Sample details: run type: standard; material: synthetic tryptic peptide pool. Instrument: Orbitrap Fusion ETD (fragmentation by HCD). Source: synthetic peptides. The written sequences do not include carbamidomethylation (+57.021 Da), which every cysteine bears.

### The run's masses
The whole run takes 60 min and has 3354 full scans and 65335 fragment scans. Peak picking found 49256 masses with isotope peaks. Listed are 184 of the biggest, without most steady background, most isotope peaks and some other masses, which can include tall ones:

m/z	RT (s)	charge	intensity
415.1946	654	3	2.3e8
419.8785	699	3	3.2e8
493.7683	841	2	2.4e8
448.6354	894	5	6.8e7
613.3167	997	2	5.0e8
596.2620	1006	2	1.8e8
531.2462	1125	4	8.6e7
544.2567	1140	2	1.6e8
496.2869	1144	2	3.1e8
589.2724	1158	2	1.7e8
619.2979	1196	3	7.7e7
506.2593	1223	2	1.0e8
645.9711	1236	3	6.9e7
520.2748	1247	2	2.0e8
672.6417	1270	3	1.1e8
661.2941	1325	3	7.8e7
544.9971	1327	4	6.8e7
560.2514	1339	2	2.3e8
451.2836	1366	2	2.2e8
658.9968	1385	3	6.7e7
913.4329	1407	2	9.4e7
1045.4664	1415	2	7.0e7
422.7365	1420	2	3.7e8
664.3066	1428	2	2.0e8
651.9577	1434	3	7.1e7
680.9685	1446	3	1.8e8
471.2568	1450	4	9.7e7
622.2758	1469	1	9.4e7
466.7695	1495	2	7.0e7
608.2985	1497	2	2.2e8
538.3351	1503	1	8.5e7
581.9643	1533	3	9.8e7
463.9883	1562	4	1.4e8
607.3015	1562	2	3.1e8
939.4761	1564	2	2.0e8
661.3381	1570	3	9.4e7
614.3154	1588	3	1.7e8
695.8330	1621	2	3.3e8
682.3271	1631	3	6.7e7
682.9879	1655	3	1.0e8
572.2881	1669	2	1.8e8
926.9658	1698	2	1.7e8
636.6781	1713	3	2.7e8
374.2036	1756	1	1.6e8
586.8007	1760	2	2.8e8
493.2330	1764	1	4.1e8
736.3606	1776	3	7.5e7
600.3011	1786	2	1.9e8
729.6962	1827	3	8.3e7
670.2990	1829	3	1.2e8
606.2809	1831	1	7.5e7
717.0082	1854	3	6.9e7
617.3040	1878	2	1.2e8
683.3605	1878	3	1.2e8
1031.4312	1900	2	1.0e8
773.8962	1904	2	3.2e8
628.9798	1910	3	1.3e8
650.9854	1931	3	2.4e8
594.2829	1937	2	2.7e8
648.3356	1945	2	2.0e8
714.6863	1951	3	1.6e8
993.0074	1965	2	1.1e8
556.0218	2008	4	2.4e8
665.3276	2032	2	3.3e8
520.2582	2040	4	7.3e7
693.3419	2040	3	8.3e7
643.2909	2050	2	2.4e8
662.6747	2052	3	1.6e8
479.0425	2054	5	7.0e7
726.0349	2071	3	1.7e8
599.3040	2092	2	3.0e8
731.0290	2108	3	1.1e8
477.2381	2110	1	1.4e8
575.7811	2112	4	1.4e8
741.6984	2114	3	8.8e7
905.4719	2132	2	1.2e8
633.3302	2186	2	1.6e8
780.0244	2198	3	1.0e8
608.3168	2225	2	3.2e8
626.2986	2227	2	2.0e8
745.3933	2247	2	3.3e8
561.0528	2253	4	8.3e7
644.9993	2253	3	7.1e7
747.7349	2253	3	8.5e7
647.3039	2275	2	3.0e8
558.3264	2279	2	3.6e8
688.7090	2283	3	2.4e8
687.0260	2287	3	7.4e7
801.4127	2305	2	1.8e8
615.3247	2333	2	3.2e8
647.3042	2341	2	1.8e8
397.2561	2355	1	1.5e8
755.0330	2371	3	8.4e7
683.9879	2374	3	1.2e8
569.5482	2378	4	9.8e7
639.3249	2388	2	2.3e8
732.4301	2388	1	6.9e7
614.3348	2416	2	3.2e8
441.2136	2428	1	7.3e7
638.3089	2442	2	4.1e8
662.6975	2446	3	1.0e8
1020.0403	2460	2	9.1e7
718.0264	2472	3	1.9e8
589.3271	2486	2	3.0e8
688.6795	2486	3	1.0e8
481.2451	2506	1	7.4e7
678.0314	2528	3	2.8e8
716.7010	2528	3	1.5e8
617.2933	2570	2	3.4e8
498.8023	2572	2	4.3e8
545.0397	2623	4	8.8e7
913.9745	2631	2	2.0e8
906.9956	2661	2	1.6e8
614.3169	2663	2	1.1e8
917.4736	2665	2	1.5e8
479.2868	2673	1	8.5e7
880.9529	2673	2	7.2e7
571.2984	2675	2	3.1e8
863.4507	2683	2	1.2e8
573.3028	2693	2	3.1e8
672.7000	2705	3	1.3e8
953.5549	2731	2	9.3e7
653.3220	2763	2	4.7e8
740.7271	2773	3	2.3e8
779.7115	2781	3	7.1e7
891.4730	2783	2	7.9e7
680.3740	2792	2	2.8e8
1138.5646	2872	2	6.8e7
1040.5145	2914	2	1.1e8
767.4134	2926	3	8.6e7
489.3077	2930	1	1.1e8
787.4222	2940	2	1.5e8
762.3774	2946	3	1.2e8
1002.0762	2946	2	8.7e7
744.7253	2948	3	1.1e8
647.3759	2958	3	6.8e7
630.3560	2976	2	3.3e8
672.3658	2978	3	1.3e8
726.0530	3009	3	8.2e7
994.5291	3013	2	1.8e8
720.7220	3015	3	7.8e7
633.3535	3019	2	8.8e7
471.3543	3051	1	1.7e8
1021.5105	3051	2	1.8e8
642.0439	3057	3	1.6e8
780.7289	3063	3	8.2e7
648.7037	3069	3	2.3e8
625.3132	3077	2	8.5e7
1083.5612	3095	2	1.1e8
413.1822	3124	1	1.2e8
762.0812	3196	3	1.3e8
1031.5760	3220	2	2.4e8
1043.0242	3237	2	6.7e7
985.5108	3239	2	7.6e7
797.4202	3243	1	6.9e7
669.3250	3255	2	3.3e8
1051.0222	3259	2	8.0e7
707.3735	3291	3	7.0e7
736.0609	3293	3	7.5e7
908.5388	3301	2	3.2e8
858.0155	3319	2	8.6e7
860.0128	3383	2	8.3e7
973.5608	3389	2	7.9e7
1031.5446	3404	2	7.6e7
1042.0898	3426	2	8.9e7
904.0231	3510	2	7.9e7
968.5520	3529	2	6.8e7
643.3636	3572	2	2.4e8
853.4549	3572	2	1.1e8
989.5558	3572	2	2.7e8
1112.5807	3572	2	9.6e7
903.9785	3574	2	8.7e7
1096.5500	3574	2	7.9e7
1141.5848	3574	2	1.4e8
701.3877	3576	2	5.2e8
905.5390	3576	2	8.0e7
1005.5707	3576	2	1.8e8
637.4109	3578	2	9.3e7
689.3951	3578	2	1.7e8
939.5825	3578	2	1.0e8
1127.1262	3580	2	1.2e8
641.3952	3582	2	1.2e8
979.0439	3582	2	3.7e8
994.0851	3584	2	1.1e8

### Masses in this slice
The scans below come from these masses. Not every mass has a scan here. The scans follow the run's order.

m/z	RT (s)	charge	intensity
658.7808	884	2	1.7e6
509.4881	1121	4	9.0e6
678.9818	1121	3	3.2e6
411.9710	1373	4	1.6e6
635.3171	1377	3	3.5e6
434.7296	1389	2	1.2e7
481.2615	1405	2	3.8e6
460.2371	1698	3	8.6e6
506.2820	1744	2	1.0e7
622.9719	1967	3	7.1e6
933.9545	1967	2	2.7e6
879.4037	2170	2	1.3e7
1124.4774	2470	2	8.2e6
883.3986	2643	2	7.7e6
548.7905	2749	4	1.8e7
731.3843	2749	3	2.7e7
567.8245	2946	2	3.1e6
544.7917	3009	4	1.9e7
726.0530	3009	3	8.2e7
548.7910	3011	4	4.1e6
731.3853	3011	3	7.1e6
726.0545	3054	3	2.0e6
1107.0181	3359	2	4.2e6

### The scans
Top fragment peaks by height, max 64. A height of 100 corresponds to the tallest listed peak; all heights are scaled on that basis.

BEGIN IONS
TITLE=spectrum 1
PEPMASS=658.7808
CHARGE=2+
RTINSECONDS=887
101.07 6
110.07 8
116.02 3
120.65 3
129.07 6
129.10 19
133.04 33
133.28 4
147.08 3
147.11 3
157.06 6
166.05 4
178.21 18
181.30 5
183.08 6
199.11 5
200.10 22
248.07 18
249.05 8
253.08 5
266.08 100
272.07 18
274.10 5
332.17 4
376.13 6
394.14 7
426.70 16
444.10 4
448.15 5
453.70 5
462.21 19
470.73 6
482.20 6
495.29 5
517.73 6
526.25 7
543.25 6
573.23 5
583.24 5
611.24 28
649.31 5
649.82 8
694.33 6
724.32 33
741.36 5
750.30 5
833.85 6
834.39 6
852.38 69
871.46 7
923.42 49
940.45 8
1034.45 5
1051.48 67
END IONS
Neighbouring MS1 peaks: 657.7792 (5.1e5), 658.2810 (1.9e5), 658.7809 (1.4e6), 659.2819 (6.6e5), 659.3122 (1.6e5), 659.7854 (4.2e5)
Proposed peptide: SGEAHELQAQCS
Confidence in the match: very strong
Lower-ranked matches: none found
Peaks accounted for: 101.07 (imm. Q); 110.07 (imm. H); 133.04 (imm. C(cam)); 200.10 (internal QA); 248.07 (y2-H2O); 266.08 (y2); 274.10 (b3); 376.13 (y3-H2O); 394.14 (y3); 426.70 (b8²⁺); 448.15 (y4-NH3); 453.70 (b9-NH3²⁺); 462.21 (b9²⁺); 482.20 (b5); 517.73 (b10-NH3²⁺); 526.25 (b10²⁺); 583.24 (a6); 611.24 (b6); 724.32 (b7); 834.39 (b8-H2O); 852.38 (b8); 923.42 (b9); 1034.45 (b10-NH3); 1051.48 (b10)

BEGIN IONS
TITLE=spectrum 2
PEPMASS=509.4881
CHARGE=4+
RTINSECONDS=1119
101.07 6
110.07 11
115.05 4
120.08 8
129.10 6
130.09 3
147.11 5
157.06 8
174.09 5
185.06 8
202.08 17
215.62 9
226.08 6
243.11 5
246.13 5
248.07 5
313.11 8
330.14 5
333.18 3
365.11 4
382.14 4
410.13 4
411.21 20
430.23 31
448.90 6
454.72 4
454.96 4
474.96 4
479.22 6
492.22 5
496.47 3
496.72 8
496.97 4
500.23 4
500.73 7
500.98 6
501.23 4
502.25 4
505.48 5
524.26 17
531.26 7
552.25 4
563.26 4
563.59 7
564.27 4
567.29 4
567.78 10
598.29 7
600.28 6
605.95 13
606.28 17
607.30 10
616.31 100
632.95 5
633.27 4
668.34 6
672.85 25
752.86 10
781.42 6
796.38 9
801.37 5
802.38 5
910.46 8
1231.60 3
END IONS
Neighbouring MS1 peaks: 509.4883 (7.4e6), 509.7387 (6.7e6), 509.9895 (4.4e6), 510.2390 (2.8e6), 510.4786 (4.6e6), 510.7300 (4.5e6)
Proposed peptide: SNQNSCLPSHELTHPGEK
Confidence in the match: very strong
Lower-ranked matches: none found
Peaks accounted for: 101.07 (imm. Q); 110.07 (imm. H); 129.10 (y1-H2O); 130.09 (y1-NH3); 147.11 (y1); 174.09 (a2); 185.06 (b2-NH3); 202.08 (b2); 215.62 (y4²⁺); 243.11 (internal NQ); 248.07 (internal SC); 313.11 (b3-NH3); 330.14 (b3); 333.18 (y3); 411.21 (y11³⁺); 430.23 (y4); 448.90 (y12³⁺); 502.25 (y13³⁺); 524.26 (y9²⁺); 531.26 (y14³⁺); 564.27 (internal PSHEL); 567.29 (y5); 567.78 (y10²⁺); 607.30 (y11-H2O²⁺); 616.31 (y11²⁺); 668.34 (y6); 672.85 (y12²⁺); 752.86 (y13²⁺); 781.42 (y7); 796.38 (y14²⁺); 910.46 (y8); 1231.60 (y11)

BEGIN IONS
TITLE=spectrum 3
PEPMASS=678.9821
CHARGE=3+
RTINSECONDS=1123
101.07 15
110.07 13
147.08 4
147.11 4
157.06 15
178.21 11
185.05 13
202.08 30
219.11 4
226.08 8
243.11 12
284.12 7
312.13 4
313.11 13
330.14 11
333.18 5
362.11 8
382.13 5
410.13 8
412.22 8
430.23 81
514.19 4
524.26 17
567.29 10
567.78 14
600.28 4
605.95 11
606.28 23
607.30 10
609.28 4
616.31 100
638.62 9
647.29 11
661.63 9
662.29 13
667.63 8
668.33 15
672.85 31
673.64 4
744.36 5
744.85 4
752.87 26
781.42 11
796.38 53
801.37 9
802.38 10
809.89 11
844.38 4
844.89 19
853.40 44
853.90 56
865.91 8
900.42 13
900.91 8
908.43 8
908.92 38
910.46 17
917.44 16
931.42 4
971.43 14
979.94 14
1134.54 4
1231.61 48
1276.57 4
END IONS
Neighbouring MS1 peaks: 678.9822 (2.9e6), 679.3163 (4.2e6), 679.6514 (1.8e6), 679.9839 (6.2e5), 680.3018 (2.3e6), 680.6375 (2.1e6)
Same neutral mass as scan 2, at another charge and at about the same time. Recurring here: scan 2's y8, y9²⁺, y10²⁺, y11, y11²⁺, y12²⁺, y13²⁺ and y14²⁺.
Proposed peptide: SNQNSCLPSHELTHPGEK
Confidence in the match: very strong
Lower-ranked matches: none found
Peaks accounted for: 101.07 (imm. Q); 110.07 (imm. H); 147.11 (y1); 185.05 (b2-NH3); 202.08 (b2); 243.11 (internal NQ); 284.12 (internal PGE); 312.13 (b3-H2O); 313.11 (b3-NH3); 330.14 (b3); 333.18 (y3); 362.11 (internal NSC); 412.22 (y4-H2O); 430.23 (y4); 514.19 (b5-NH3); 524.26 (y9²⁺); 567.29 (y5); 567.78 (y10²⁺); 607.30 (y11-H2O²⁺); 616.31 (y11²⁺); 672.85 (y12²⁺); 752.87 (y13²⁺); 781.42 (y7); 796.38 (y14²⁺); 844.89 (y15-NH3²⁺); 853.40 (y15²⁺); 853.90 (y15²⁺ 13C); 908.43 (y16-H2O²⁺); 908.92 (y16-NH3²⁺); 910.46 (y8); 917.44 (y16²⁺); 1231.61 (y11)

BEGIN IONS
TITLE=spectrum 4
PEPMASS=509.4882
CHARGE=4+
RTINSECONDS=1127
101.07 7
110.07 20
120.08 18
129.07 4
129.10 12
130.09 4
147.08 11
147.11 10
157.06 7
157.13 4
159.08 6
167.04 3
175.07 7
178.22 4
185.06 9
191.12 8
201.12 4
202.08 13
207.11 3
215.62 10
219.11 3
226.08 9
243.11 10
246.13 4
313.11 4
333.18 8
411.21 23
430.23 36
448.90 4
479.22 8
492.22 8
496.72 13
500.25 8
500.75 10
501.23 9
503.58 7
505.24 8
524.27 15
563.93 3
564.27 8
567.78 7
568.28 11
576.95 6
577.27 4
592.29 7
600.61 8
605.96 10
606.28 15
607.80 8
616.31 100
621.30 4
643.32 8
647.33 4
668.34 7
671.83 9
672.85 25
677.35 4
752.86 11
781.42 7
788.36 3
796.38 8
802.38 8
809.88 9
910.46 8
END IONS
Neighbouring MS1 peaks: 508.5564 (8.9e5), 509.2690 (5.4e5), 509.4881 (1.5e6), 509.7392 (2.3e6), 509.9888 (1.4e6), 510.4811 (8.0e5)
Same precursor as scan 2 and at about the same time. Shared peaks include that scan's y9²⁺, y10²⁺, y11²⁺, y11³⁺, y12²⁺, y12³⁺, y13²⁺ and y14²⁺.
Proposed peptide: SNQNSCLPSHELTHPGEK
Confidence in the match: very strong
Lower-ranked matches: none found
Peaks accounted for: 101.07 (imm. Q); 110.07 (imm. H); 129.10 (y1-H2O); 130.09 (y1-NH3); 147.11 (y1); 185.06 (b2-NH3); 202.08 (b2); 215.62 (y4²⁺); 243.11 (internal NQ); 313.11 (b3-NH3); 333.18 (y3); 411.21 (y11³⁺); 430.23 (y4); 448.90 (y12³⁺); 505.24 (precursor-NH3⁴⁺); 524.27 (y9²⁺); 564.27 (internal PSHEL); 567.78 (y10²⁺); 616.31 (y11²⁺); 668.34 (y6); 672.85 (y12²⁺); 752.86 (y13²⁺); 781.42 (y7); 796.38 (y14²⁺); 910.46 (y8)

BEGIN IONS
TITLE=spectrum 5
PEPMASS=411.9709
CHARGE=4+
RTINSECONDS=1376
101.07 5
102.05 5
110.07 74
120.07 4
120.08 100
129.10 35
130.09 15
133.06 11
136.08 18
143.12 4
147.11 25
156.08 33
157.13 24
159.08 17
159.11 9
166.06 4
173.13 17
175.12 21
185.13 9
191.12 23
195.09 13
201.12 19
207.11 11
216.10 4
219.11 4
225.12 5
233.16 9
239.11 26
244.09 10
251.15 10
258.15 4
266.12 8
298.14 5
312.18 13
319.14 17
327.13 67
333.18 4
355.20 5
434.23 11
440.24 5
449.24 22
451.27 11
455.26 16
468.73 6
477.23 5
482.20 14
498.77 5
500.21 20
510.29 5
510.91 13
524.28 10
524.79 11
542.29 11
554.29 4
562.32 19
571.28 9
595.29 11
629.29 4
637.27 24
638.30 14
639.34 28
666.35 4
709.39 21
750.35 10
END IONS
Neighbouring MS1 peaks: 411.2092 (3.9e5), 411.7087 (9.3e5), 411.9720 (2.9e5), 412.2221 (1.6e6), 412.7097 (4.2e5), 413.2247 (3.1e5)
Proposed peptide: KAFSQSSSLFLHHR
Confidence in the match: very strong
Lower-ranked matches: none found
Peaks accounted for: 101.07 (imm. Q); 110.07 (imm. H); 120.08 (imm. F); 175.12 (y1); 225.12 (y3²⁺); 312.18 (y2); 355.20 (y5²⁺); 449.24 (y3); 455.26 (y7²⁺); 498.77 (y8²⁺); 562.32 (y4); 709.39 (y5)

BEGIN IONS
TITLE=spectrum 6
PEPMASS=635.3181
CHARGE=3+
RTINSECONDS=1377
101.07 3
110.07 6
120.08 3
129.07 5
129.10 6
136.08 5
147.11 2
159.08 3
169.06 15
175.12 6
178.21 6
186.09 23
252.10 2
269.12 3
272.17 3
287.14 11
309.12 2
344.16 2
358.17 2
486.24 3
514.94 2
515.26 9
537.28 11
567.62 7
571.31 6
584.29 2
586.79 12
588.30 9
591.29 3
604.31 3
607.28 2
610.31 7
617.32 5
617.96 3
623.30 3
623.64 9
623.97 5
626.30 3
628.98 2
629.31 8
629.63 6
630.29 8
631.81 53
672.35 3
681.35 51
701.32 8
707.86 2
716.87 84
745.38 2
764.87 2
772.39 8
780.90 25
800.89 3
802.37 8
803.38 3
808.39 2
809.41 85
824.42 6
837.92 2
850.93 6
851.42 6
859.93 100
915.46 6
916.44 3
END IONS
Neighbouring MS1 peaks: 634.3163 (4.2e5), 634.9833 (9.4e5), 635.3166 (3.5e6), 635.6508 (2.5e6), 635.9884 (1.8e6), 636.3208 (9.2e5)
Proposed peptide: GQTGQAVSGAQVSSWRER
Confidence in the match: very strong
Lower-ranked matches: none found
Peaks accounted for: 101.07 (imm. Q); 129.07 (internal GA); 159.08 (internal TG); 169.06 (b2-NH3); 175.12 (y1); 186.09 (b2); 269.12 (b3-H2O); 287.14 (b3); 344.16 (b4); 358.17 (internal TGQA); 588.30 (y10²⁺); 623.30 (y11-NH3²⁺); 629.31 (precursor-H2O³⁺); 629.63 (precursor-NH3³⁺); 631.81 (y11²⁺); 672.35 (y12-H2O²⁺); 681.35 (y12²⁺); 707.86 (y13-H2O²⁺); 716.87 (y13²⁺); 772.39 (y14-NH3²⁺); 780.90 (y14²⁺); 800.89 (b16²⁺); 803.38 (y6-NH3); 809.41 (y15²⁺); 850.93 (y16-H2O²⁺); 851.42 (y16-NH3²⁺); 859.93 (y16²⁺)

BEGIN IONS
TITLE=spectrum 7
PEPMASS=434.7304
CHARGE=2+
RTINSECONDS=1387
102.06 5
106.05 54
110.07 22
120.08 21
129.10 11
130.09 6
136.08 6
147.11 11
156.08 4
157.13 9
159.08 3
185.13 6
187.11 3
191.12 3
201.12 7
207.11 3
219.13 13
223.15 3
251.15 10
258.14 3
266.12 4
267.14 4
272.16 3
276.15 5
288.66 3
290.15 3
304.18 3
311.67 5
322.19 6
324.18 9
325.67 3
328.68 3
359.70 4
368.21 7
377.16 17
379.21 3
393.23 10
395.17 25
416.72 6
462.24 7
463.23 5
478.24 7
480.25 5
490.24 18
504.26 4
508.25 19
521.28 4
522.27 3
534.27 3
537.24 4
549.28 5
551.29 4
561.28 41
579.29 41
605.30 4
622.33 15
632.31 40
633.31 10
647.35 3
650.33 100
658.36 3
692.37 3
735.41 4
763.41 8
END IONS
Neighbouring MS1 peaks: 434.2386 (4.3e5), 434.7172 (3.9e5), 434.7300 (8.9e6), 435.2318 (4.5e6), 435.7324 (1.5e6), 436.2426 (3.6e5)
Proposed peptide: EQHLAALS
Confidence in the match: very strong
Lower-ranked matches: none found
Peaks accounted for: 102.06 (a1); 106.05 (y1); 110.07 (imm. H); 157.13 (internal LA-CO); 185.13 (internal LA); 201.12 (y2-H2O); 219.13 (y2); 223.15 (internal HL-CO); 251.15 (internal HL); 266.12 (internal QH); 272.16 (y3-H2O); 290.15 (b5²⁺); 322.19 (internal HLA); 325.67 (b6²⁺); 377.16 (b3-H2O); 379.21 (internal QHL); 393.23 (internal HLAA); 395.17 (b3); 480.25 (a4); 490.24 (b4-H2O); 508.25 (b4); 551.29 (a5); 561.28 (b5-H2O); 579.29 (b5); 622.33 (a6); 632.31 (b6-H2O); 633.31 (b6-H2O 13C); 650.33 (b6); 735.41 (a7); 763.41 (b7)

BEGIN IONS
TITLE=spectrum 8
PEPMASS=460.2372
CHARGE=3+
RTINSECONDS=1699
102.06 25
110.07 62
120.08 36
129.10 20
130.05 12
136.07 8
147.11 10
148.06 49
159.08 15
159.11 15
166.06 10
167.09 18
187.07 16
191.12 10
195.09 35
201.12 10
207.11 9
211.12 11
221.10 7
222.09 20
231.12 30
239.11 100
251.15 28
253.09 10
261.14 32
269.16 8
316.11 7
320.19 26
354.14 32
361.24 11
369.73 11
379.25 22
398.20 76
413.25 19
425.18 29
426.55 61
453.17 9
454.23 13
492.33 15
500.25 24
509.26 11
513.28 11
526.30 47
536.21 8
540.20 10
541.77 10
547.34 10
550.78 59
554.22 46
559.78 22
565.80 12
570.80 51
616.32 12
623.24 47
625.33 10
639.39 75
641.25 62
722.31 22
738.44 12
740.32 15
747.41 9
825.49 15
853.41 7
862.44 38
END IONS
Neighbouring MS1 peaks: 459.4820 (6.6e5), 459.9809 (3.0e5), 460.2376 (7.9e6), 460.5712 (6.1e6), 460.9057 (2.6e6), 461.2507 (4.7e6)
Proposed peptide: THDAESVLKHLE
Confidence in the match: very strong
Lower-ranked matches: none found
Peaks accounted for: 102.06 (imm. E); 110.07 (imm. H); 130.05 (y1-H2O); 148.06 (y1); 159.08 (internal DA-CO); 187.07 (internal DA); 211.12 (a2); 221.10 (b2-H2O); 239.11 (b2); 251.15 (internal HL); 253.09 (internal HD); 261.14 (y2); 316.11 (internal DAE); 320.19 (y5²⁺); 354.14 (b3); 369.73 (y6²⁺); 379.25 (internal LKH); 398.20 (y3); 413.25 (y7²⁺); 425.18 (b4); 426.55 (y11³⁺); 453.17 (internal HDAE); 454.23 (precursor-H2O³⁺); 492.33 (internal LKHL); 513.28 (y9²⁺); 526.30 (y4); 536.21 (b5-H2O); 550.78 (b10-H2O²⁺); 554.22 (b5); 559.78 (b10²⁺); 570.80 (y10²⁺); 616.32 (b11²⁺); 623.24 (b6-H2O); 639.39 (y5); 641.25 (b6); 722.31 (b7-H2O); 738.44 (y6); 740.32 (b7); 825.49 (y7); 853.41 (b8)

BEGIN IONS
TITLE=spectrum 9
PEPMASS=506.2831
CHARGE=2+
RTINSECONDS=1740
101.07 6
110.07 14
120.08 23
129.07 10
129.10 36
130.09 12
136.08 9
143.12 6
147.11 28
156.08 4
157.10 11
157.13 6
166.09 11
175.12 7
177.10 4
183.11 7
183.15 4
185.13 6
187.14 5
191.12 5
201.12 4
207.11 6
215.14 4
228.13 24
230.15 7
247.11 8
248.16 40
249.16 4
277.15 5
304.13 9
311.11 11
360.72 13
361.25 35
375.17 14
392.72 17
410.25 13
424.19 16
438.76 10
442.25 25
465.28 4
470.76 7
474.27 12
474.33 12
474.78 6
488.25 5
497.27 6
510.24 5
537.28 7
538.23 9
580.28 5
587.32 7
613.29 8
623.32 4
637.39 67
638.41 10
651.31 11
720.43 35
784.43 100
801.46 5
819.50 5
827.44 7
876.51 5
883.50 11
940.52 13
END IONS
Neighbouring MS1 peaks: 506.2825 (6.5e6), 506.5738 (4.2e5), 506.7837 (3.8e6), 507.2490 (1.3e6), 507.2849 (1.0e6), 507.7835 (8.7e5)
Proposed peptide: AGVM[Oxidation]YIITK
Confidence in the match: very strong
Lower-ranked matches: none found
Peaks accounted for: 101.07 (a2); 129.07 (b2); 129.10 (y1-H2O); 130.09 (y1-NH3); 136.08 (imm. Y); 147.11 (y1); 157.10 (internal GV); 187.14 (internal IT-CO); 215.14 (internal IT); 228.13 (b3); 230.15 (y2-H2O); 247.11 (internal VM[Oxidation]); 248.16 (y2); 249.16 (internal YI-CO); 277.15 (internal YI); 304.13 (internal GVM[Oxidation]); 311.11 (internal M[Oxidation]Y); 360.72 (y6-CH4SO²⁺); 361.25 (y3); 375.17 (b4); 392.72 (y6²⁺); 410.25 (y7-CH4SO²⁺); 424.19 (internal M[Oxidation]YI); 438.76 (y8-CH4SO²⁺); 442.25 (y7²⁺); 470.76 (y8²⁺); 474.33 (y4); 497.27 (precursor-H2O²⁺); 510.24 (a5); 537.28 (internal M[Oxidation]YII); 538.23 (b5); 587.32 (b6-CH4SO); 623.32 (a6); 637.39 (y5); 638.41 (y5 13C); 651.31 (b6); 720.43 (y6-CH4SO); 784.43 (y6); 801.46 (b8-CH4SO); 819.50 (y7-CH4SO); 876.51 (y8-CH4SO); 883.50 (y7); 940.52 (y8)

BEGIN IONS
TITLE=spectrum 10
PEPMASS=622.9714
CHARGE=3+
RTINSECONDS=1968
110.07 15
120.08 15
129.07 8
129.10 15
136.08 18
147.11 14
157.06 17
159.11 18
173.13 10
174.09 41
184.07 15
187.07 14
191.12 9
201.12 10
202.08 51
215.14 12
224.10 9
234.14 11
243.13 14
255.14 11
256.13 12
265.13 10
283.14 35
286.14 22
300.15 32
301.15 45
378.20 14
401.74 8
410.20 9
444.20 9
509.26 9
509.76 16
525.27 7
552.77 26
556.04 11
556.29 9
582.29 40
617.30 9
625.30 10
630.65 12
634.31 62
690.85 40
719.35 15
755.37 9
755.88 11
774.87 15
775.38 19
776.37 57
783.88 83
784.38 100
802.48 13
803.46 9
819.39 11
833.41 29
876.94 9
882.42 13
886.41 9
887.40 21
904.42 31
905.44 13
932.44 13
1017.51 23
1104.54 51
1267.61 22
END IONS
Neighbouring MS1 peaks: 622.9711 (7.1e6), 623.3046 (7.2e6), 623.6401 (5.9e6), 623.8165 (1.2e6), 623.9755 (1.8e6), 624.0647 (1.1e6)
Proposed peptide: NSVGEIYSLQGHGFGSSK
Confidence in the match: very strong
Lower-ranked matches: none found
Peaks accounted for: 110.07 (imm. H); 120.08 (imm. F); 129.10 (y1-H2O); 136.08 (imm. Y); 147.11 (y1); 173.13 (internal SL-CO); 174.09 (a2); 184.07 (b2-H2O); 187.07 (internal GE); 201.12 (internal SL); 202.08 (b2); 215.14 (internal EI-CO); 234.14 (y2); 243.13 (internal EI); 283.14 (b3-H2O); 286.14 (internal VGE); 300.15 (internal GEI); 301.15 (b3); 378.20 (y4); 444.20 (y9-NH3²⁺); 509.26 (y10²⁺); 525.27 (y5); 552.77 (y11²⁺); 582.29 (y6); 625.30 (y12-H2O²⁺); 634.31 (y12²⁺); 690.85 (y13²⁺); 719.35 (y7); 755.37 (y14²⁺); 755.88 (y14²⁺ 13C); 774.87 (y15-H2O²⁺); 775.38 (y15-NH3²⁺); 776.37 (y8); 783.88 (y15²⁺); 784.38 (y15²⁺ 13C); 833.41 (y16²⁺); 876.94 (y17²⁺); 886.41 (y9-H2O); 887.40 (y9-NH3); 904.42 (y9); 905.44 (y9 13C); 1017.51 (y10); 1104.54 (y11); 1267.61 (y12)

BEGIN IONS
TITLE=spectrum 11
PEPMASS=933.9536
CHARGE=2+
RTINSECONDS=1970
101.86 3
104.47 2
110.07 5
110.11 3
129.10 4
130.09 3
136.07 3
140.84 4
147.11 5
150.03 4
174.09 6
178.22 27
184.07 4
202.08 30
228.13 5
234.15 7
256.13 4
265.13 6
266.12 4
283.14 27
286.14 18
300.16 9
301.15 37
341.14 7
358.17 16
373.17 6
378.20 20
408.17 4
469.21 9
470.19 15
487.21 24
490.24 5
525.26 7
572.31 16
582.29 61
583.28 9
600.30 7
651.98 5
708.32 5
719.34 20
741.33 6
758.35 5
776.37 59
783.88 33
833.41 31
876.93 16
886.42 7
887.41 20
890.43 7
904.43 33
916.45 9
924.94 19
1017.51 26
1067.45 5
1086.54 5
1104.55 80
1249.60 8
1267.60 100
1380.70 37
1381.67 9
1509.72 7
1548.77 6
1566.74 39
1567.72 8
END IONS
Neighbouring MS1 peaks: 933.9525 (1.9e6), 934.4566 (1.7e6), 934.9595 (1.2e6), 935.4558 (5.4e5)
Same neutral mass as scan 10, at another charge and at about the same time. Recurring here: that scan's y8, y9, y10, y11, y12, y15²⁺, y16²⁺ and y17²⁺.
Proposed peptide: NSVGEIYSLQGHGFGSSK
Confidence in the match: very strong
Lower-ranked matches: none found
Peaks accounted for: 110.07 (imm. H); 129.10 (y1-H2O); 130.09 (y1-NH3); 136.07 (imm. Y); 147.11 (y1); 174.09 (a2); 184.07 (b2-H2O); 202.08 (b2); 234.15 (y2); 283.14 (b3-H2O); 286.14 (internal VGE); 300.16 (internal GEI); 301.15 (b3); 341.14 (b4-NH3); 358.17 (b4); 373.17 (internal SVGE); 378.20 (y4); 469.21 (b5-H2O); 470.19 (b5-NH3); 487.21 (b5); 525.26 (y5); 572.31 (a6); 582.29 (y6); 583.28 (b6-NH3); 600.30 (b6); 719.34 (y7); 758.35 (y8-H2O); 776.37 (y8); 783.88 (y15²⁺); 833.41 (y16²⁺); 876.93 (y17²⁺); 886.42 (y9-H2O); 887.41 (y9-NH3); 904.43 (y9); 924.94 (precursor-H2O²⁺); 1017.51 (y10); 1086.54 (y11-H2O); 1104.55 (y11); 1249.60 (y12-H2O); 1267.60 (y12); 1380.70 (y13); 1509.72 (y14); 1548.77 (y15-H2O); 1566.74 (y15)

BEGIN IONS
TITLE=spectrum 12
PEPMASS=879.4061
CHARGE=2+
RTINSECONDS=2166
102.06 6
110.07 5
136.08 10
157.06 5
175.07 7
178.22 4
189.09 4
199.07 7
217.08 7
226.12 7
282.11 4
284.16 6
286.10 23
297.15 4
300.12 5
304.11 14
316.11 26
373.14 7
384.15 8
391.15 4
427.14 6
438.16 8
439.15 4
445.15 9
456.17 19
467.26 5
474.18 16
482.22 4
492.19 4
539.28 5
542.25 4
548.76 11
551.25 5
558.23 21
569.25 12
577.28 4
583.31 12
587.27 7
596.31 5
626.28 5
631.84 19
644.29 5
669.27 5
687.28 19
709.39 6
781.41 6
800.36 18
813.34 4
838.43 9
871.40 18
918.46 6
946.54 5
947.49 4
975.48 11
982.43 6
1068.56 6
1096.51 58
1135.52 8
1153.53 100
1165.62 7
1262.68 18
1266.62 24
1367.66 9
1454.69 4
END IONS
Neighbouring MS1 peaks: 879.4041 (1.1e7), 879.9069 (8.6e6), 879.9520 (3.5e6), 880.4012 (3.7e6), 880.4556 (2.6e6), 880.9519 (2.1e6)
Proposed peptide: SSESTLGPQALELEHC
Confidence in the match: very strong
Lower-ranked matches: none found
Peaks accounted for: 102.06 (imm. E); 110.07 (imm. H); 157.06 (b2-H2O); 175.07 (b2); 189.09 (internal ST); 199.07 (internal SE-H2O); 217.08 (internal SE); 226.12 (internal PQ); 286.10 (b3-H2O); 297.15 (internal PQA); 304.11 (b3); 316.11 (y2); 373.14 (b4-H2O); 391.15 (b4); 427.14 (y3-H2O); 445.15 (y3); 474.18 (b5-H2O); 492.19 (b5); 539.28 (internal PQALE); 548.76 (y9²⁺); 558.23 (y4); 587.27 (b6-H2O); 644.29 (b7-H2O); 669.27 (y5-H2O); 687.28 (y5); 800.36 (y6); 871.40 (y7); 982.43 (y8-NH3); 1096.51 (y9); 1135.52 (y10-H2O); 1153.53 (y10); 1266.62 (y11); 1367.66 (y12); 1454.69 (y13)

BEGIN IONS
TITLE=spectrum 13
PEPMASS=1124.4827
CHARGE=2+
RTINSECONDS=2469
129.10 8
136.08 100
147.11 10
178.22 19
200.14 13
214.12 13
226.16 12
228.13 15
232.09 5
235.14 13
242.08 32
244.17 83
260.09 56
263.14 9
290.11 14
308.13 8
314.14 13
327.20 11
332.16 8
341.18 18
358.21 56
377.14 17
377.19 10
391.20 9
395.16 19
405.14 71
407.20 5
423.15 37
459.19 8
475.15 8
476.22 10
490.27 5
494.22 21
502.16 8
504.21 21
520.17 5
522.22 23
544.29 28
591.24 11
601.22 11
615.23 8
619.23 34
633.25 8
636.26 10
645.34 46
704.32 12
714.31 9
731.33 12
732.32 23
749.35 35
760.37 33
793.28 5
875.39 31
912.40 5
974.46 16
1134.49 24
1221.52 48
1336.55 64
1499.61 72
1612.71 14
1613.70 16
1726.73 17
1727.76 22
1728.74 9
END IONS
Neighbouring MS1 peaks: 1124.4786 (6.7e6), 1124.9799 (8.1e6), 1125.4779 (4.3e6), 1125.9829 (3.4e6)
Proposed peptide: DGSYVNLYDSCVDDTWNPK
Confidence in the match: very strong
Lower-ranked matches: none found
Peaks accounted for: 129.10 (y1-H2O); 136.08 (imm. Y); 147.11 (y1); 200.14 (internal NL-CO); 214.12 (internal VN); 226.16 (y2-H2O); 228.13 (internal NL); 232.09 (a3); 235.14 (internal YV-CO); 242.08 (b3-H2O); 244.17 (y2); 260.09 (b3); 263.14 (internal YV); 290.11 (internal GSY-H2O); 308.13 (internal GSY); 327.20 (internal VNL); 341.18 (y3-NH3); 358.21 (y3); 377.19 (internal YVN); 391.20 (internal NLY); 395.16 (a4); 405.14 (b4-H2O); 407.20 (internal GSYV); 423.15 (b4); 490.27 (internal YVNL); 494.22 (a5); 504.21 (b5-H2O); 522.22 (b5); 544.29 (y4); 619.23 (b6-NH3); 636.26 (b6); 645.34 (y5); 731.33 (b7-H2O); 732.32 (b7-NH3); 749.35 (b7); 760.37 (y6); 875.39 (y7); 912.40 (b8); 974.46 (y8); 1134.49 (y9); 1221.52 (y10); 1336.55 (y11); 1499.61 (y12); 1612.71 (y13); 1613.70 (y13 13C); 1726.73 (y14); 1727.76 (y14 13C); 1728.74 (y14 13C2)

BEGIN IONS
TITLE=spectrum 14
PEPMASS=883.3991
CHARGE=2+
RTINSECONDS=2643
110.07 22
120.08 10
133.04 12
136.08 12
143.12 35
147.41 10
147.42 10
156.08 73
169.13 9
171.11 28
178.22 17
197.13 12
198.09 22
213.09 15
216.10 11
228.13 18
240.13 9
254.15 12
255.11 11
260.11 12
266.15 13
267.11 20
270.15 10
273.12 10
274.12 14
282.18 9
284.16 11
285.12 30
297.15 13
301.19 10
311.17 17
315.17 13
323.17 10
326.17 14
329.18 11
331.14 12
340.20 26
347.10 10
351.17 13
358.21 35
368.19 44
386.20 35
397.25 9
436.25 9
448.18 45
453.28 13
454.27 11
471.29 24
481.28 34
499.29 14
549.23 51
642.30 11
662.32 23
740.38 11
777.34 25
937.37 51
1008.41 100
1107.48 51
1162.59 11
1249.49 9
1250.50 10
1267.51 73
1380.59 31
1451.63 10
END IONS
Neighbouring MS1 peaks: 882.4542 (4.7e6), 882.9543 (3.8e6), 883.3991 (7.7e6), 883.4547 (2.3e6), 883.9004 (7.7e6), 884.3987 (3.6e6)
Proposed peptide: GLGSALCVACDLTYEH
Confidence in the match: very strong
Lower-ranked matches: none found
Peaks accounted for: 110.07 (imm. H); 133.04 (imm. C(cam)); 136.08 (imm. Y); 143.12 (a2); 156.08 (y1); 171.11 (b2); 198.09 (internal GSA-H2O); 216.10 (internal GSA); 228.13 (b3); 260.11 (internal CV); 267.11 (y2-H2O); 274.12 (internal LC); 285.12 (y2); 297.15 (b4-H2O); 315.17 (b4); 329.18 (internal LGSA); 331.14 (internal CVA); 347.10 (internal ACD); 358.21 (a5); 368.19 (b5-H2O); 386.20 (b5); 448.18 (y3); 471.29 (a6); 481.28 (b6-H2O); 499.29 (b6); 549.23 (y4); 662.32 (y5); 740.38 (b8-H2O); 777.34 (y6); 937.37 (y7); 1008.41 (y8); 1107.48 (y9); 1249.49 (y10-H2O); 1250.50 (y10-H2O 13C); 1267.51 (y10); 1380.59 (y11); 1451.63 (y12)

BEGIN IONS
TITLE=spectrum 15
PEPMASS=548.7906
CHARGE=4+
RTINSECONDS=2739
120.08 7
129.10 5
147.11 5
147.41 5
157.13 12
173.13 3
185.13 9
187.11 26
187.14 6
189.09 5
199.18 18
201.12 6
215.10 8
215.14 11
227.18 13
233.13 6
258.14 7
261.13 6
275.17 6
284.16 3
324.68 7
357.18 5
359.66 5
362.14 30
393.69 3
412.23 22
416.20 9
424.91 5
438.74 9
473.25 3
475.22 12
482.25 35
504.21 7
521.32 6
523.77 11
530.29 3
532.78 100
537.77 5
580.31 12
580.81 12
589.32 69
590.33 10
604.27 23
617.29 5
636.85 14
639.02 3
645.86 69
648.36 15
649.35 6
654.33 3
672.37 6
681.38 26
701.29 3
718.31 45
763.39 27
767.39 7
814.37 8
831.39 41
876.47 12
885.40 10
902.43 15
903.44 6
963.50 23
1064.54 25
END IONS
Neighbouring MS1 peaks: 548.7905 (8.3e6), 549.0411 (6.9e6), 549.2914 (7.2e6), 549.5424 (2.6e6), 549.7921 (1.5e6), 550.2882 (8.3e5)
Proposed peptide: DVM[Oxidation]LENLALLTSLDVHHQK
Confidence in the match: very strong
Lower-ranked matches: none found
Peaks accounted for: 129.10 (y1-H2O); 147.11 (y1); 157.13 (internal LA-CO); 173.13 (internal SL-CO); 185.13 (internal LA); 187.11 (a2); 187.14 (internal LT-CO); 189.09 (internal TS); 199.18 (internal LL-CO); 201.12 (internal SL); 215.10 (b2); 215.14 (internal LT); 227.18 (internal LL); 233.13 (internal M[Oxidation]L-CO); 258.14 (y2-NH3); 261.13 (internal M[Oxidation]L); 275.17 (y2); 324.68 (y5²⁺); 357.18 (internal LEN); 362.14 (b3); 412.23 (y3); 438.74 (y7²⁺); 473.25 (y8-H2O²⁺); 475.22 (b4); 482.25 (y8²⁺); 504.21 (internal M[Oxidation]LEN); 523.77 (y9-H2O²⁺); 532.78 (y9²⁺); 580.31 (y10-H2O²⁺); 580.81 (y10-NH3²⁺); 589.32 (y10²⁺); 604.27 (b5); 636.85 (y11-H2O²⁺); 645.86 (y11²⁺); 648.36 (y5); 649.35 (y5 13C); 672.37 (y12-H2O²⁺); 681.38 (y12²⁺); 701.29 (b6-NH3); 718.31 (b6); 763.39 (y6); 767.39 (b7-CH4SO); 814.37 (b7-NH3); 831.39 (b7); 876.47 (y7); 885.40 (b8-NH3); 902.43 (b8); 903.44 (b8 13C); 963.50 (y8); 1064.54 (y9)

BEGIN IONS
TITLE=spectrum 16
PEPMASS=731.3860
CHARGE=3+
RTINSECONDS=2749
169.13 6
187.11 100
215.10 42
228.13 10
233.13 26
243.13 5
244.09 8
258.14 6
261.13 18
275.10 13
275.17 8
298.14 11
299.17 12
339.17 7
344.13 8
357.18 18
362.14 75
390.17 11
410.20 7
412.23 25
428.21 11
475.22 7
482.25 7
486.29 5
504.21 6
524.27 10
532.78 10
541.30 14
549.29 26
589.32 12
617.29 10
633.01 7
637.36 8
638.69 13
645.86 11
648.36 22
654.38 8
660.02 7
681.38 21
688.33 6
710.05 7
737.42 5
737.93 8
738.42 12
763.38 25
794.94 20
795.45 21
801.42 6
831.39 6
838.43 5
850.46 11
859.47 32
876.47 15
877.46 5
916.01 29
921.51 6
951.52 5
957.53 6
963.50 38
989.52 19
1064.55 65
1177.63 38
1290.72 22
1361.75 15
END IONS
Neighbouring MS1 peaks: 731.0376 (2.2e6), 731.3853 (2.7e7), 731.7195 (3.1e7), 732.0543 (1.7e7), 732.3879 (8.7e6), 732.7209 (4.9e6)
Same neutral mass as scan 15, in a different charge state and at about the same time. Shared peaks include scan 15's y7, y8, y8²⁺, y9, y9²⁺, y10²⁺, y11²⁺ and y12²⁺.
Proposed peptide: DVM[Oxidation]LENLALLTSLDVHHQK
Confidence in the match: very strong
Lower-ranked matches: none found
Peaks accounted for: 187.11 (a2); 215.10 (b2); 228.13 (internal NL); 233.13 (internal M[Oxidation]L-CO); 243.13 (internal LE); 244.09 (internal EN); 258.14 (y2-NH3); 261.13 (internal M[Oxidation]L); 275.17 (y2); 298.14 (b3-CH4SO); 299.17 (internal NLA); 339.17 (internal LEN-H2O); 344.13 (b3-H2O); 357.18 (internal LEN); 362.14 (b3); 390.17 (internal M[Oxidation]LE); 412.23 (y3); 428.21 (internal ENLA); 475.22 (b4); 482.25 (y8²⁺); 504.21 (internal M[Oxidation]LEN); 532.78 (y9²⁺); 549.29 (y4); 589.32 (y10²⁺); 645.86 (y11²⁺); 648.36 (y5); 660.02 (y17³⁺); 681.38 (y12²⁺); 710.05 (precursor-CH4SO³⁺); 737.93 (y13²⁺); 738.42 (y13²⁺ 13C); 763.38 (y6); 794.94 (y14²⁺); 795.45 (y14²⁺ 13C); 831.39 (b7); 838.43 (b8-CH4SO); 850.46 (y15-H2O²⁺); 859.47 (y15²⁺); 876.47 (y7); 877.46 (y7 13C); 916.01 (y16²⁺); 951.52 (b9-CH4SO); 957.53 (y17-CH4SO²⁺); 963.50 (y8); 989.52 (y17²⁺); 1064.55 (y9); 1177.63 (y10); 1290.72 (y11); 1361.75 (y12)

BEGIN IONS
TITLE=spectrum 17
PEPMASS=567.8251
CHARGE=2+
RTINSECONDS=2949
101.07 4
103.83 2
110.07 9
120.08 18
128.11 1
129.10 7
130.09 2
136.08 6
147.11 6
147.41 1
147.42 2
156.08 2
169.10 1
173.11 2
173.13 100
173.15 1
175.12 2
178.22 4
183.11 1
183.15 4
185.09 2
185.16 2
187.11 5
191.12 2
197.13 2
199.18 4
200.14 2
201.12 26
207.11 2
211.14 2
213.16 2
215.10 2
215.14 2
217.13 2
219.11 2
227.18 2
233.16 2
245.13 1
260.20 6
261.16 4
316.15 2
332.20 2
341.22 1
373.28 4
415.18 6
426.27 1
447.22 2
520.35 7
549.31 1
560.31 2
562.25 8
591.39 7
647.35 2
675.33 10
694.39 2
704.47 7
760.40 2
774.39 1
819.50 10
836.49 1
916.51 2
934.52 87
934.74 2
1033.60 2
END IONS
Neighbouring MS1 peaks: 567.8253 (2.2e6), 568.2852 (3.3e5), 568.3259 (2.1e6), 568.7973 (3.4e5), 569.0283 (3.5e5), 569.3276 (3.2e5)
Proposed peptide: TVDDLAFLLK
Confidence in the match: very strong
Lower-ranked matches: none found
Peaks accounted for: 120.08 (imm. F); 129.10 (y1-H2O); 130.09 (y1-NH3); 147.11 (y1); 173.13 (a2); 183.11 (b2-H2O); 187.11 (internal VD-CO); 191.12 (internal AF-CO); 199.18 (internal LL-CO); 201.12 (b2); 215.10 (internal VD); 219.11 (internal AF); 227.18 (internal LL); 233.16 (internal FL-CO); 260.20 (y2); 261.16 (internal FL); 316.15 (b3); 332.20 (internal LAF); 373.28 (y3); 415.18 (internal DDLA); 447.22 (internal DLAF); 520.35 (y4); 591.39 (y5); 704.47 (y6); 819.50 (y7); 916.51 (y8-H2O); 934.52 (y8); 1033.60 (y9)

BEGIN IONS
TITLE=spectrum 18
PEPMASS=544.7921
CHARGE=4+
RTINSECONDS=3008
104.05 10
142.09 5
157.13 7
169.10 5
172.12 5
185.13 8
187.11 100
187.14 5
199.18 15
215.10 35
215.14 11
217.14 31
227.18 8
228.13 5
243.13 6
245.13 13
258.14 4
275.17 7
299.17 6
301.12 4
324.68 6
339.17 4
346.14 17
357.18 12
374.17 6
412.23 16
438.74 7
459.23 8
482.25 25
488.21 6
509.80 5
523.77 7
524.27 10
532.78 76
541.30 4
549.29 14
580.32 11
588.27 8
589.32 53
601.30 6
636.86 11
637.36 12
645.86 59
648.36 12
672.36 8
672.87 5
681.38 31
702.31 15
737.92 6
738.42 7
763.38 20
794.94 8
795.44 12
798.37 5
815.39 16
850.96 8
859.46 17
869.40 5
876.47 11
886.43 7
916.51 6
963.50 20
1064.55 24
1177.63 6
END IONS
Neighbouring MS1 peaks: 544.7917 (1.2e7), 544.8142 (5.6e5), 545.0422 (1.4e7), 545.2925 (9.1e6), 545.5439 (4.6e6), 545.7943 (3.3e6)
Relative to scan 15, the neutral mass is about 15.99 Da lighter. Shared peaks include that scan's y7²⁺, y8, y8²⁺, y9, y9²⁺, y10²⁺, y11²⁺ and y12²⁺. Moved by the same mass: scan 15's b3 to 346.14, b4 to 459.23, b5 to 588.27, b6 to 702.31, b7 to 815.39.
Proposed peptide: DVMLENLALLTSLDVHHQK
Confidence in the match: very strong
Lower-ranked matches: none found
Peaks accounted for: 104.05 (imm. M); 157.13 (internal LA-CO); 185.13 (internal LA); 187.11 (a2); 187.14 (internal LT-CO); 199.18 (internal LL-CO); 215.10 (b2); 215.14 (internal LT); 217.14 (internal ML-CO); 227.18 (internal LL); 228.13 (internal NL); 243.13 (internal LE); 245.13 (internal ML); 258.14 (y2-NH3); 275.17 (y2); 299.17 (internal NLA); 324.68 (y5²⁺); 339.17 (internal LEN-H2O); 346.14 (b3); 357.18 (internal LEN); 374.17 (internal MLE); 412.23 (y3); 438.74 (y7²⁺); 459.23 (b4); 482.25 (y8²⁺); 488.21 (internal MLEN); 523.77 (y9-H2O²⁺); 532.78 (y9²⁺); 549.29 (y4); 580.32 (y10-H2O²⁺); 588.27 (b5); 589.32 (y10²⁺); 636.86 (y11-H2O²⁺); 637.36 (y11-NH3²⁺); 645.86 (y11²⁺); 648.36 (y5); 672.87 (y12-NH3²⁺); 681.38 (y12²⁺); 702.31 (b6); 737.92 (y13²⁺); 738.42 (y13²⁺ 13C); 763.38 (y6); 794.94 (y14²⁺); 795.44 (y14²⁺ 13C); 798.37 (b7-NH3); 815.39 (b7); 850.96 (y15-NH3²⁺); 859.46 (y15²⁺); 869.40 (b8-NH3); 876.47 (y7); 886.43 (b8); 963.50 (y8); 1064.55 (y9); 1177.63 (y10)

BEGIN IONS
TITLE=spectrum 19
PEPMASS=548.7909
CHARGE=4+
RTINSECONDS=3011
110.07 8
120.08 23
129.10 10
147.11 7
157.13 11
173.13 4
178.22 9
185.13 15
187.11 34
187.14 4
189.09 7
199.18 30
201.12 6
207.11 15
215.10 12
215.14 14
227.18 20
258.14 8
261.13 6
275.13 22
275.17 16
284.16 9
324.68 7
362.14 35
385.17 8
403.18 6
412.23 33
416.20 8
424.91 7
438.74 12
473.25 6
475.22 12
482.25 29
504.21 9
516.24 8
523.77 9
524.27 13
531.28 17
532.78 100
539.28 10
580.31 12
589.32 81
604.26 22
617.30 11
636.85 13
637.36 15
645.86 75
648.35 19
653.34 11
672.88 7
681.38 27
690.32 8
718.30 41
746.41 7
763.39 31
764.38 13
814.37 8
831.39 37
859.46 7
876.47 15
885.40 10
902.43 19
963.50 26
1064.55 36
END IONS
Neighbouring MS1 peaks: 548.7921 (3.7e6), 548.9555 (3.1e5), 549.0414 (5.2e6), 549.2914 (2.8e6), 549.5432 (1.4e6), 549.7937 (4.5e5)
The same precursor as scan 15, but 5 min later. Shared peaks include that scan's y7²⁺, y8, y8²⁺, y9, y9²⁺, y10²⁺, y11²⁺ and y12²⁺.
Proposed peptide: DVM[Oxidation]LENLALLTSLDVHHQK
Confidence in the match: very strong
Lower-ranked matches: none found
Peaks accounted for: 110.07 (imm. H); 129.10 (y1-H2O); 147.11 (y1); 157.13 (internal LA-CO); 173.13 (internal SL-CO); 185.13 (internal LA); 187.11 (a2); 187.14 (internal LT-CO); 189.09 (internal TS); 199.18 (internal LL-CO); 201.12 (internal SL); 215.10 (b2); 215.14 (internal LT); 227.18 (internal LL); 258.14 (y2-NH3); 261.13 (internal M[Oxidation]L); 275.13 (internal HH); 275.17 (y2); 324.68 (y5²⁺); 362.14 (b3); 403.18 (internal HHQ); 412.23 (y3); 438.74 (y7²⁺); 473.25 (y8-H2O²⁺); 475.22 (b4); 482.25 (y8²⁺); 504.21 (internal M[Oxidation]LEN); 523.77 (y9-H2O²⁺); 524.27 (y9-NH3²⁺); 531.28 (y4-H2O); 532.78 (y9²⁺); 580.31 (y10-H2O²⁺); 589.32 (y10²⁺); 604.26 (b5); 636.85 (y11-H2O²⁺); 637.36 (y11-H2O²⁺ 13C); 645.86 (y11²⁺); 648.35 (y5); 681.38 (y12²⁺); 690.32 (a6); 718.30 (b6); 763.39 (y6); 764.38 (y6 13C); 814.37 (b7-NH3); 831.39 (b7); 859.46 (y15²⁺); 876.47 (y7); 885.40 (b8-NH3); 902.43 (b8); 963.50 (y8); 1064.55 (y9)

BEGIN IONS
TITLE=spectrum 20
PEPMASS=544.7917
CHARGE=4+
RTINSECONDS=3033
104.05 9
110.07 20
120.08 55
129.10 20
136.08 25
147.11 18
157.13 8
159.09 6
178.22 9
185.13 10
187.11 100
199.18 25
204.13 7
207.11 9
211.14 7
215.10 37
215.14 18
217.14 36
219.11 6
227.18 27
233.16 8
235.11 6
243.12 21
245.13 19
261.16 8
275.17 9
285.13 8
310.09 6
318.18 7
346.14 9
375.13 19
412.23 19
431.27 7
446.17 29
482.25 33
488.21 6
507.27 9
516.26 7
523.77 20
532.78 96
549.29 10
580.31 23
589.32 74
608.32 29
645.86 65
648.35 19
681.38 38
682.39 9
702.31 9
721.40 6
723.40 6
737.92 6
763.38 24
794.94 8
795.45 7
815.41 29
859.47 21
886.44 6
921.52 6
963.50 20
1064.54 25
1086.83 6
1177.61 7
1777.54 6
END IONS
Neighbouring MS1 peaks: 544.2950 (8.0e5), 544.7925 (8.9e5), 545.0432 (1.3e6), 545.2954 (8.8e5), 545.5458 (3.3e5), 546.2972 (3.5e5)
The same precursor as scan 18 and at about the same time. Shared peaks include that scan's y9, y9²⁺, y10²⁺, y11²⁺, y12²⁺, y13²⁺, y14²⁺ and y15²⁺.
Proposed peptide: DVMLENLALLTSLDVHHQK
Confidence in the match: very strong
Lower-ranked matches: none found
Peaks accounted for: 104.05 (imm. M); 110.07 (imm. H); 129.10 (y1-H2O); 147.11 (y1); 157.13 (internal LA-CO); 185.13 (internal LA); 187.11 (a2); 199.18 (internal LL-CO); 215.10 (b2); 215.14 (internal LT); 217.14 (internal ML-CO); 227.18 (internal LL); 245.13 (internal ML); 275.17 (y2); 346.14 (b3); 412.23 (y3); 482.25 (y8²⁺); 488.21 (internal MLEN); 523.77 (y9-H2O²⁺); 532.78 (y9²⁺); 549.29 (y4); 580.31 (y10-H2O²⁺); 589.32 (y10²⁺); 645.86 (y11²⁺); 648.35 (y5); 681.38 (y12²⁺); 702.31 (b6); 737.92 (y13²⁺); 763.38 (y6); 794.94 (y14²⁺); 859.47 (y15²⁺); 886.44 (b8); 963.50 (y8); 1064.54 (y9)

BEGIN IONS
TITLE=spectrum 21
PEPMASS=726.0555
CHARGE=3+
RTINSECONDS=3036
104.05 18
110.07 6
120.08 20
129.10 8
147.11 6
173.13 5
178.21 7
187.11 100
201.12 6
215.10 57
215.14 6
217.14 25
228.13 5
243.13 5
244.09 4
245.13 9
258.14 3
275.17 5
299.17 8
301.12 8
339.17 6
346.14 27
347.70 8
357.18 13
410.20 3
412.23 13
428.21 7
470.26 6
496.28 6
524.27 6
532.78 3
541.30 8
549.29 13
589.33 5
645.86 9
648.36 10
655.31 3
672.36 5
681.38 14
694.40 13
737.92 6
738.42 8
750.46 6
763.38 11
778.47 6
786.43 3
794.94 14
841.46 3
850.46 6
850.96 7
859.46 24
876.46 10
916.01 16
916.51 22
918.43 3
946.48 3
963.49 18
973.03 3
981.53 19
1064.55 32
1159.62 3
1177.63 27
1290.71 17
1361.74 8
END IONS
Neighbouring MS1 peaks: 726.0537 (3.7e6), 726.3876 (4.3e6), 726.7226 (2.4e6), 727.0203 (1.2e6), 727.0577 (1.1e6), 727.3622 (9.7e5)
The same neutral mass as scan 18, in a different charge state and at about the same time. Shared peaks include scan 18's y9²⁺, y10, y10²⁺, y11²⁺, y12²⁺, y13²⁺, y14²⁺ and y15²⁺.
Proposed peptide: DVMLENLALLTSLDVHHQK
Confidence in the match: very strong
Lower-ranked matches: none found
Peaks accounted for: 104.05 (imm. M); 110.07 (imm. H); 129.10 (y1-H2O); 147.11 (y1); 173.13 (internal SL-CO); 187.11 (a2); 201.12 (internal SL); 215.10 (b2); 215.14 (internal LT); 217.14 (internal ML-CO); 228.13 (internal NL); 243.13 (internal LE); 244.09 (internal EN); 245.13 (internal ML); 258.14 (y2-NH3); 275.17 (y2); 299.17 (internal NLA); 339.17 (internal LEN-H2O); 346.14 (b3); 357.18 (internal LEN); 412.23 (y3); 428.21 (internal ENLA); 470.26 (internal LENL); 524.27 (y9-NH3²⁺); 532.78 (y9²⁺); 549.29 (y4); 589.33 (y10²⁺); 645.86 (y11²⁺); 648.36 (y5); 681.38 (y12²⁺); 737.92 (y13²⁺); 738.42 (y13²⁺ 13C); 763.38 (y6); 786.43 (y14-NH3²⁺); 794.94 (y14²⁺); 850.46 (y15-H2O²⁺); 850.96 (y15-NH3²⁺); 859.46 (y15²⁺); 876.46 (y7); 916.01 (y16²⁺); 916.51 (y16²⁺ 13C); 946.48 (y8-NH3); 963.49 (y8); 973.03 (y17-NH3²⁺); 981.53 (y17²⁺); 1064.55 (y9); 1159.62 (y10-H2O); 1177.63 (y10); 1290.71 (y11); 1361.74 (y12)

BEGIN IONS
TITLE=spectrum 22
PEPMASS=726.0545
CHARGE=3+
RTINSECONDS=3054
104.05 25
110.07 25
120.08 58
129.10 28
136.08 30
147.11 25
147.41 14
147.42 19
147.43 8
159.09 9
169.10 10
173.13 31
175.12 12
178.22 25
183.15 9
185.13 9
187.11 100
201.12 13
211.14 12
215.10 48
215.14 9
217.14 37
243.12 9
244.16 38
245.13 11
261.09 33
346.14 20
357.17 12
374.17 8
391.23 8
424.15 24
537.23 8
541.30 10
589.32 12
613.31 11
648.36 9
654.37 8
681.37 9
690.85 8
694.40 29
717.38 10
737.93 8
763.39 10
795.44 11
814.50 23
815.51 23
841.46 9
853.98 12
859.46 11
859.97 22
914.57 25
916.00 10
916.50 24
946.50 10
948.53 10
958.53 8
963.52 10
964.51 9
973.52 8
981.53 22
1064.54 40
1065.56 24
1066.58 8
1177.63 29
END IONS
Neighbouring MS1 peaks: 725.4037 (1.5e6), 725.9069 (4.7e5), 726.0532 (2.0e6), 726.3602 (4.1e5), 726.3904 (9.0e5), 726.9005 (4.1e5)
Same neutral mass as scan 18, in a different charge state. Shared peaks include scan 18's y6, y8, y9, y10, y10²⁺, y12²⁺, y13²⁺ and y15²⁺.
Proposed peptide: DVMLENLALLTSLDVHHQK
Confidence in the match: very strong
Lower-ranked matches: none found
Peaks accounted for: 104.05 (imm. M); 110.07 (imm. H); 129.10 (y1-H2O); 147.11 (y1); 187.11 (a2); 215.10 (b2); 346.14 (b3); 357.17 (internal LEN); 374.17 (internal MLE); 589.32 (y10²⁺); 648.36 (y5); 681.37 (y12²⁺); 737.93 (y13²⁺); 763.39 (y6); 859.46 (y15²⁺); 916.00 (y16²⁺); 963.52 (y8); 964.51 (y8 13C); 981.53 (y17²⁺); 1064.54 (y9); 1065.56 (y9 13C); 1066.58 (y9 13C2); 1177.63 (y10)

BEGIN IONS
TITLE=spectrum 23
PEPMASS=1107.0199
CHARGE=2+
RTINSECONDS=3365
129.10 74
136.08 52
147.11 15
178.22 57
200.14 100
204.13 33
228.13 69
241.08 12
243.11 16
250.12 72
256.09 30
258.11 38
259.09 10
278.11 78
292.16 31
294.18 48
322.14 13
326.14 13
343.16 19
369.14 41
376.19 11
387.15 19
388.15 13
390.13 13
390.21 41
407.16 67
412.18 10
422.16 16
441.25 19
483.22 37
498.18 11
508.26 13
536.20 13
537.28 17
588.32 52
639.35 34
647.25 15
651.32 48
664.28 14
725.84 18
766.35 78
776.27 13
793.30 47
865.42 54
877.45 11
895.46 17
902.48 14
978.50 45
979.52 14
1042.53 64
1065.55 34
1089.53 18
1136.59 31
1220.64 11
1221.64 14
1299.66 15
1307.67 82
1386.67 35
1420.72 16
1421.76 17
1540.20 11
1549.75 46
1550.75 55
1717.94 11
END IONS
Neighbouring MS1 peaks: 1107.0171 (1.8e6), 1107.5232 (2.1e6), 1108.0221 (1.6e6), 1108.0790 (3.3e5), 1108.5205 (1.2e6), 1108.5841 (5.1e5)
Proposed peptide: NYEEQEISLEIVDNFWGK
Confidence in the match: very strong
Lower-ranked matches: none found
Peaks accounted for: 129.10 (y1-H2O); 136.08 (imm. Y); 147.11 (y1); 204.13 (y2); 241.08 (internal EE-H2O); 250.12 (a2); 258.11 (internal EQ); 259.09 (internal EE); 278.11 (b2); 369.14 (internal EEQ-H2O); 387.15 (internal EEQ); 390.13 (b3-NH3); 390.21 (y3); 407.16 (b3); 422.16 (internal YEE); 536.20 (b4); 537.28 (y4); 651.32 (y5); 766.35 (y6); 776.27 (b6-NH3); 793.30 (b6); 865.42 (y7); 978.50 (y8); 979.52 (y8 13C); 1089.53 (y9-H2O); 1220.64 (y10); 1221.64 (y10 13C); 1307.67 (y11)
Probably co-isolated: NIDSAYYSYAYNSIFFFK/2 at m/z 1107.02, with 228.13 (b2); 294.18 (y2); 343.16 (b3); 441.25 (y3); 588.32 (y4); 664.28 (b6); 902.48 (y7); 1065.55 (y8); 1136.59 (y9); 1299.66 (y10); 1386.67 (y11); 1549.75 (y12)

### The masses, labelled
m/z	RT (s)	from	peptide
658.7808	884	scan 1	SGEAHELQAQCS
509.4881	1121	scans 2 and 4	SNQNSCLPSHELTHPGEK
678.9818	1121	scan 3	SNQNSCLPSHELTHPGEK
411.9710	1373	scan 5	KAFSQSSSLFLHHR
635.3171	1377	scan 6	GQTGQAVSGAQVSSWRER
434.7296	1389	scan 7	EQHLAALS
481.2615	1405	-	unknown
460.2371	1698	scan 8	THDAESVLKHLE
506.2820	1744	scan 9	AGVM[Oxidation]YIITK
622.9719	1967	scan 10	NSVGEIYSLQGHGFGSSK
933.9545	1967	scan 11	NSVGEIYSLQGHGFGSSK
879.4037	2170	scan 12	SSESTLGPQALELEHC
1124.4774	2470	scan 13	DGSYVNLYDSCVDDTWNPK
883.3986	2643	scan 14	GLGSALCVACDLTYEH
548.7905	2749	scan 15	DVM[Oxidation]LENLALLTSLDVHHQK
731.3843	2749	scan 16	DVM[Oxidation]LENLALLTSLDVHHQK
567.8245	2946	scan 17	TVDDLAFLLK
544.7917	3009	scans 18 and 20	DVMLENLALLTSLDVHHQK
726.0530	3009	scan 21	DVMLENLALLTSLDVHHQK
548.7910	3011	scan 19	DVM[Oxidation]LENLALLTSLDVHHQK
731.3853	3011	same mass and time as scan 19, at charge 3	DVM[Oxidation]LENLALLTSLDVHHQK
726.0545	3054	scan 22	DVMLENLALLTSLDVHHQK
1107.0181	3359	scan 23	NYEEQEISLEIVDNFWGK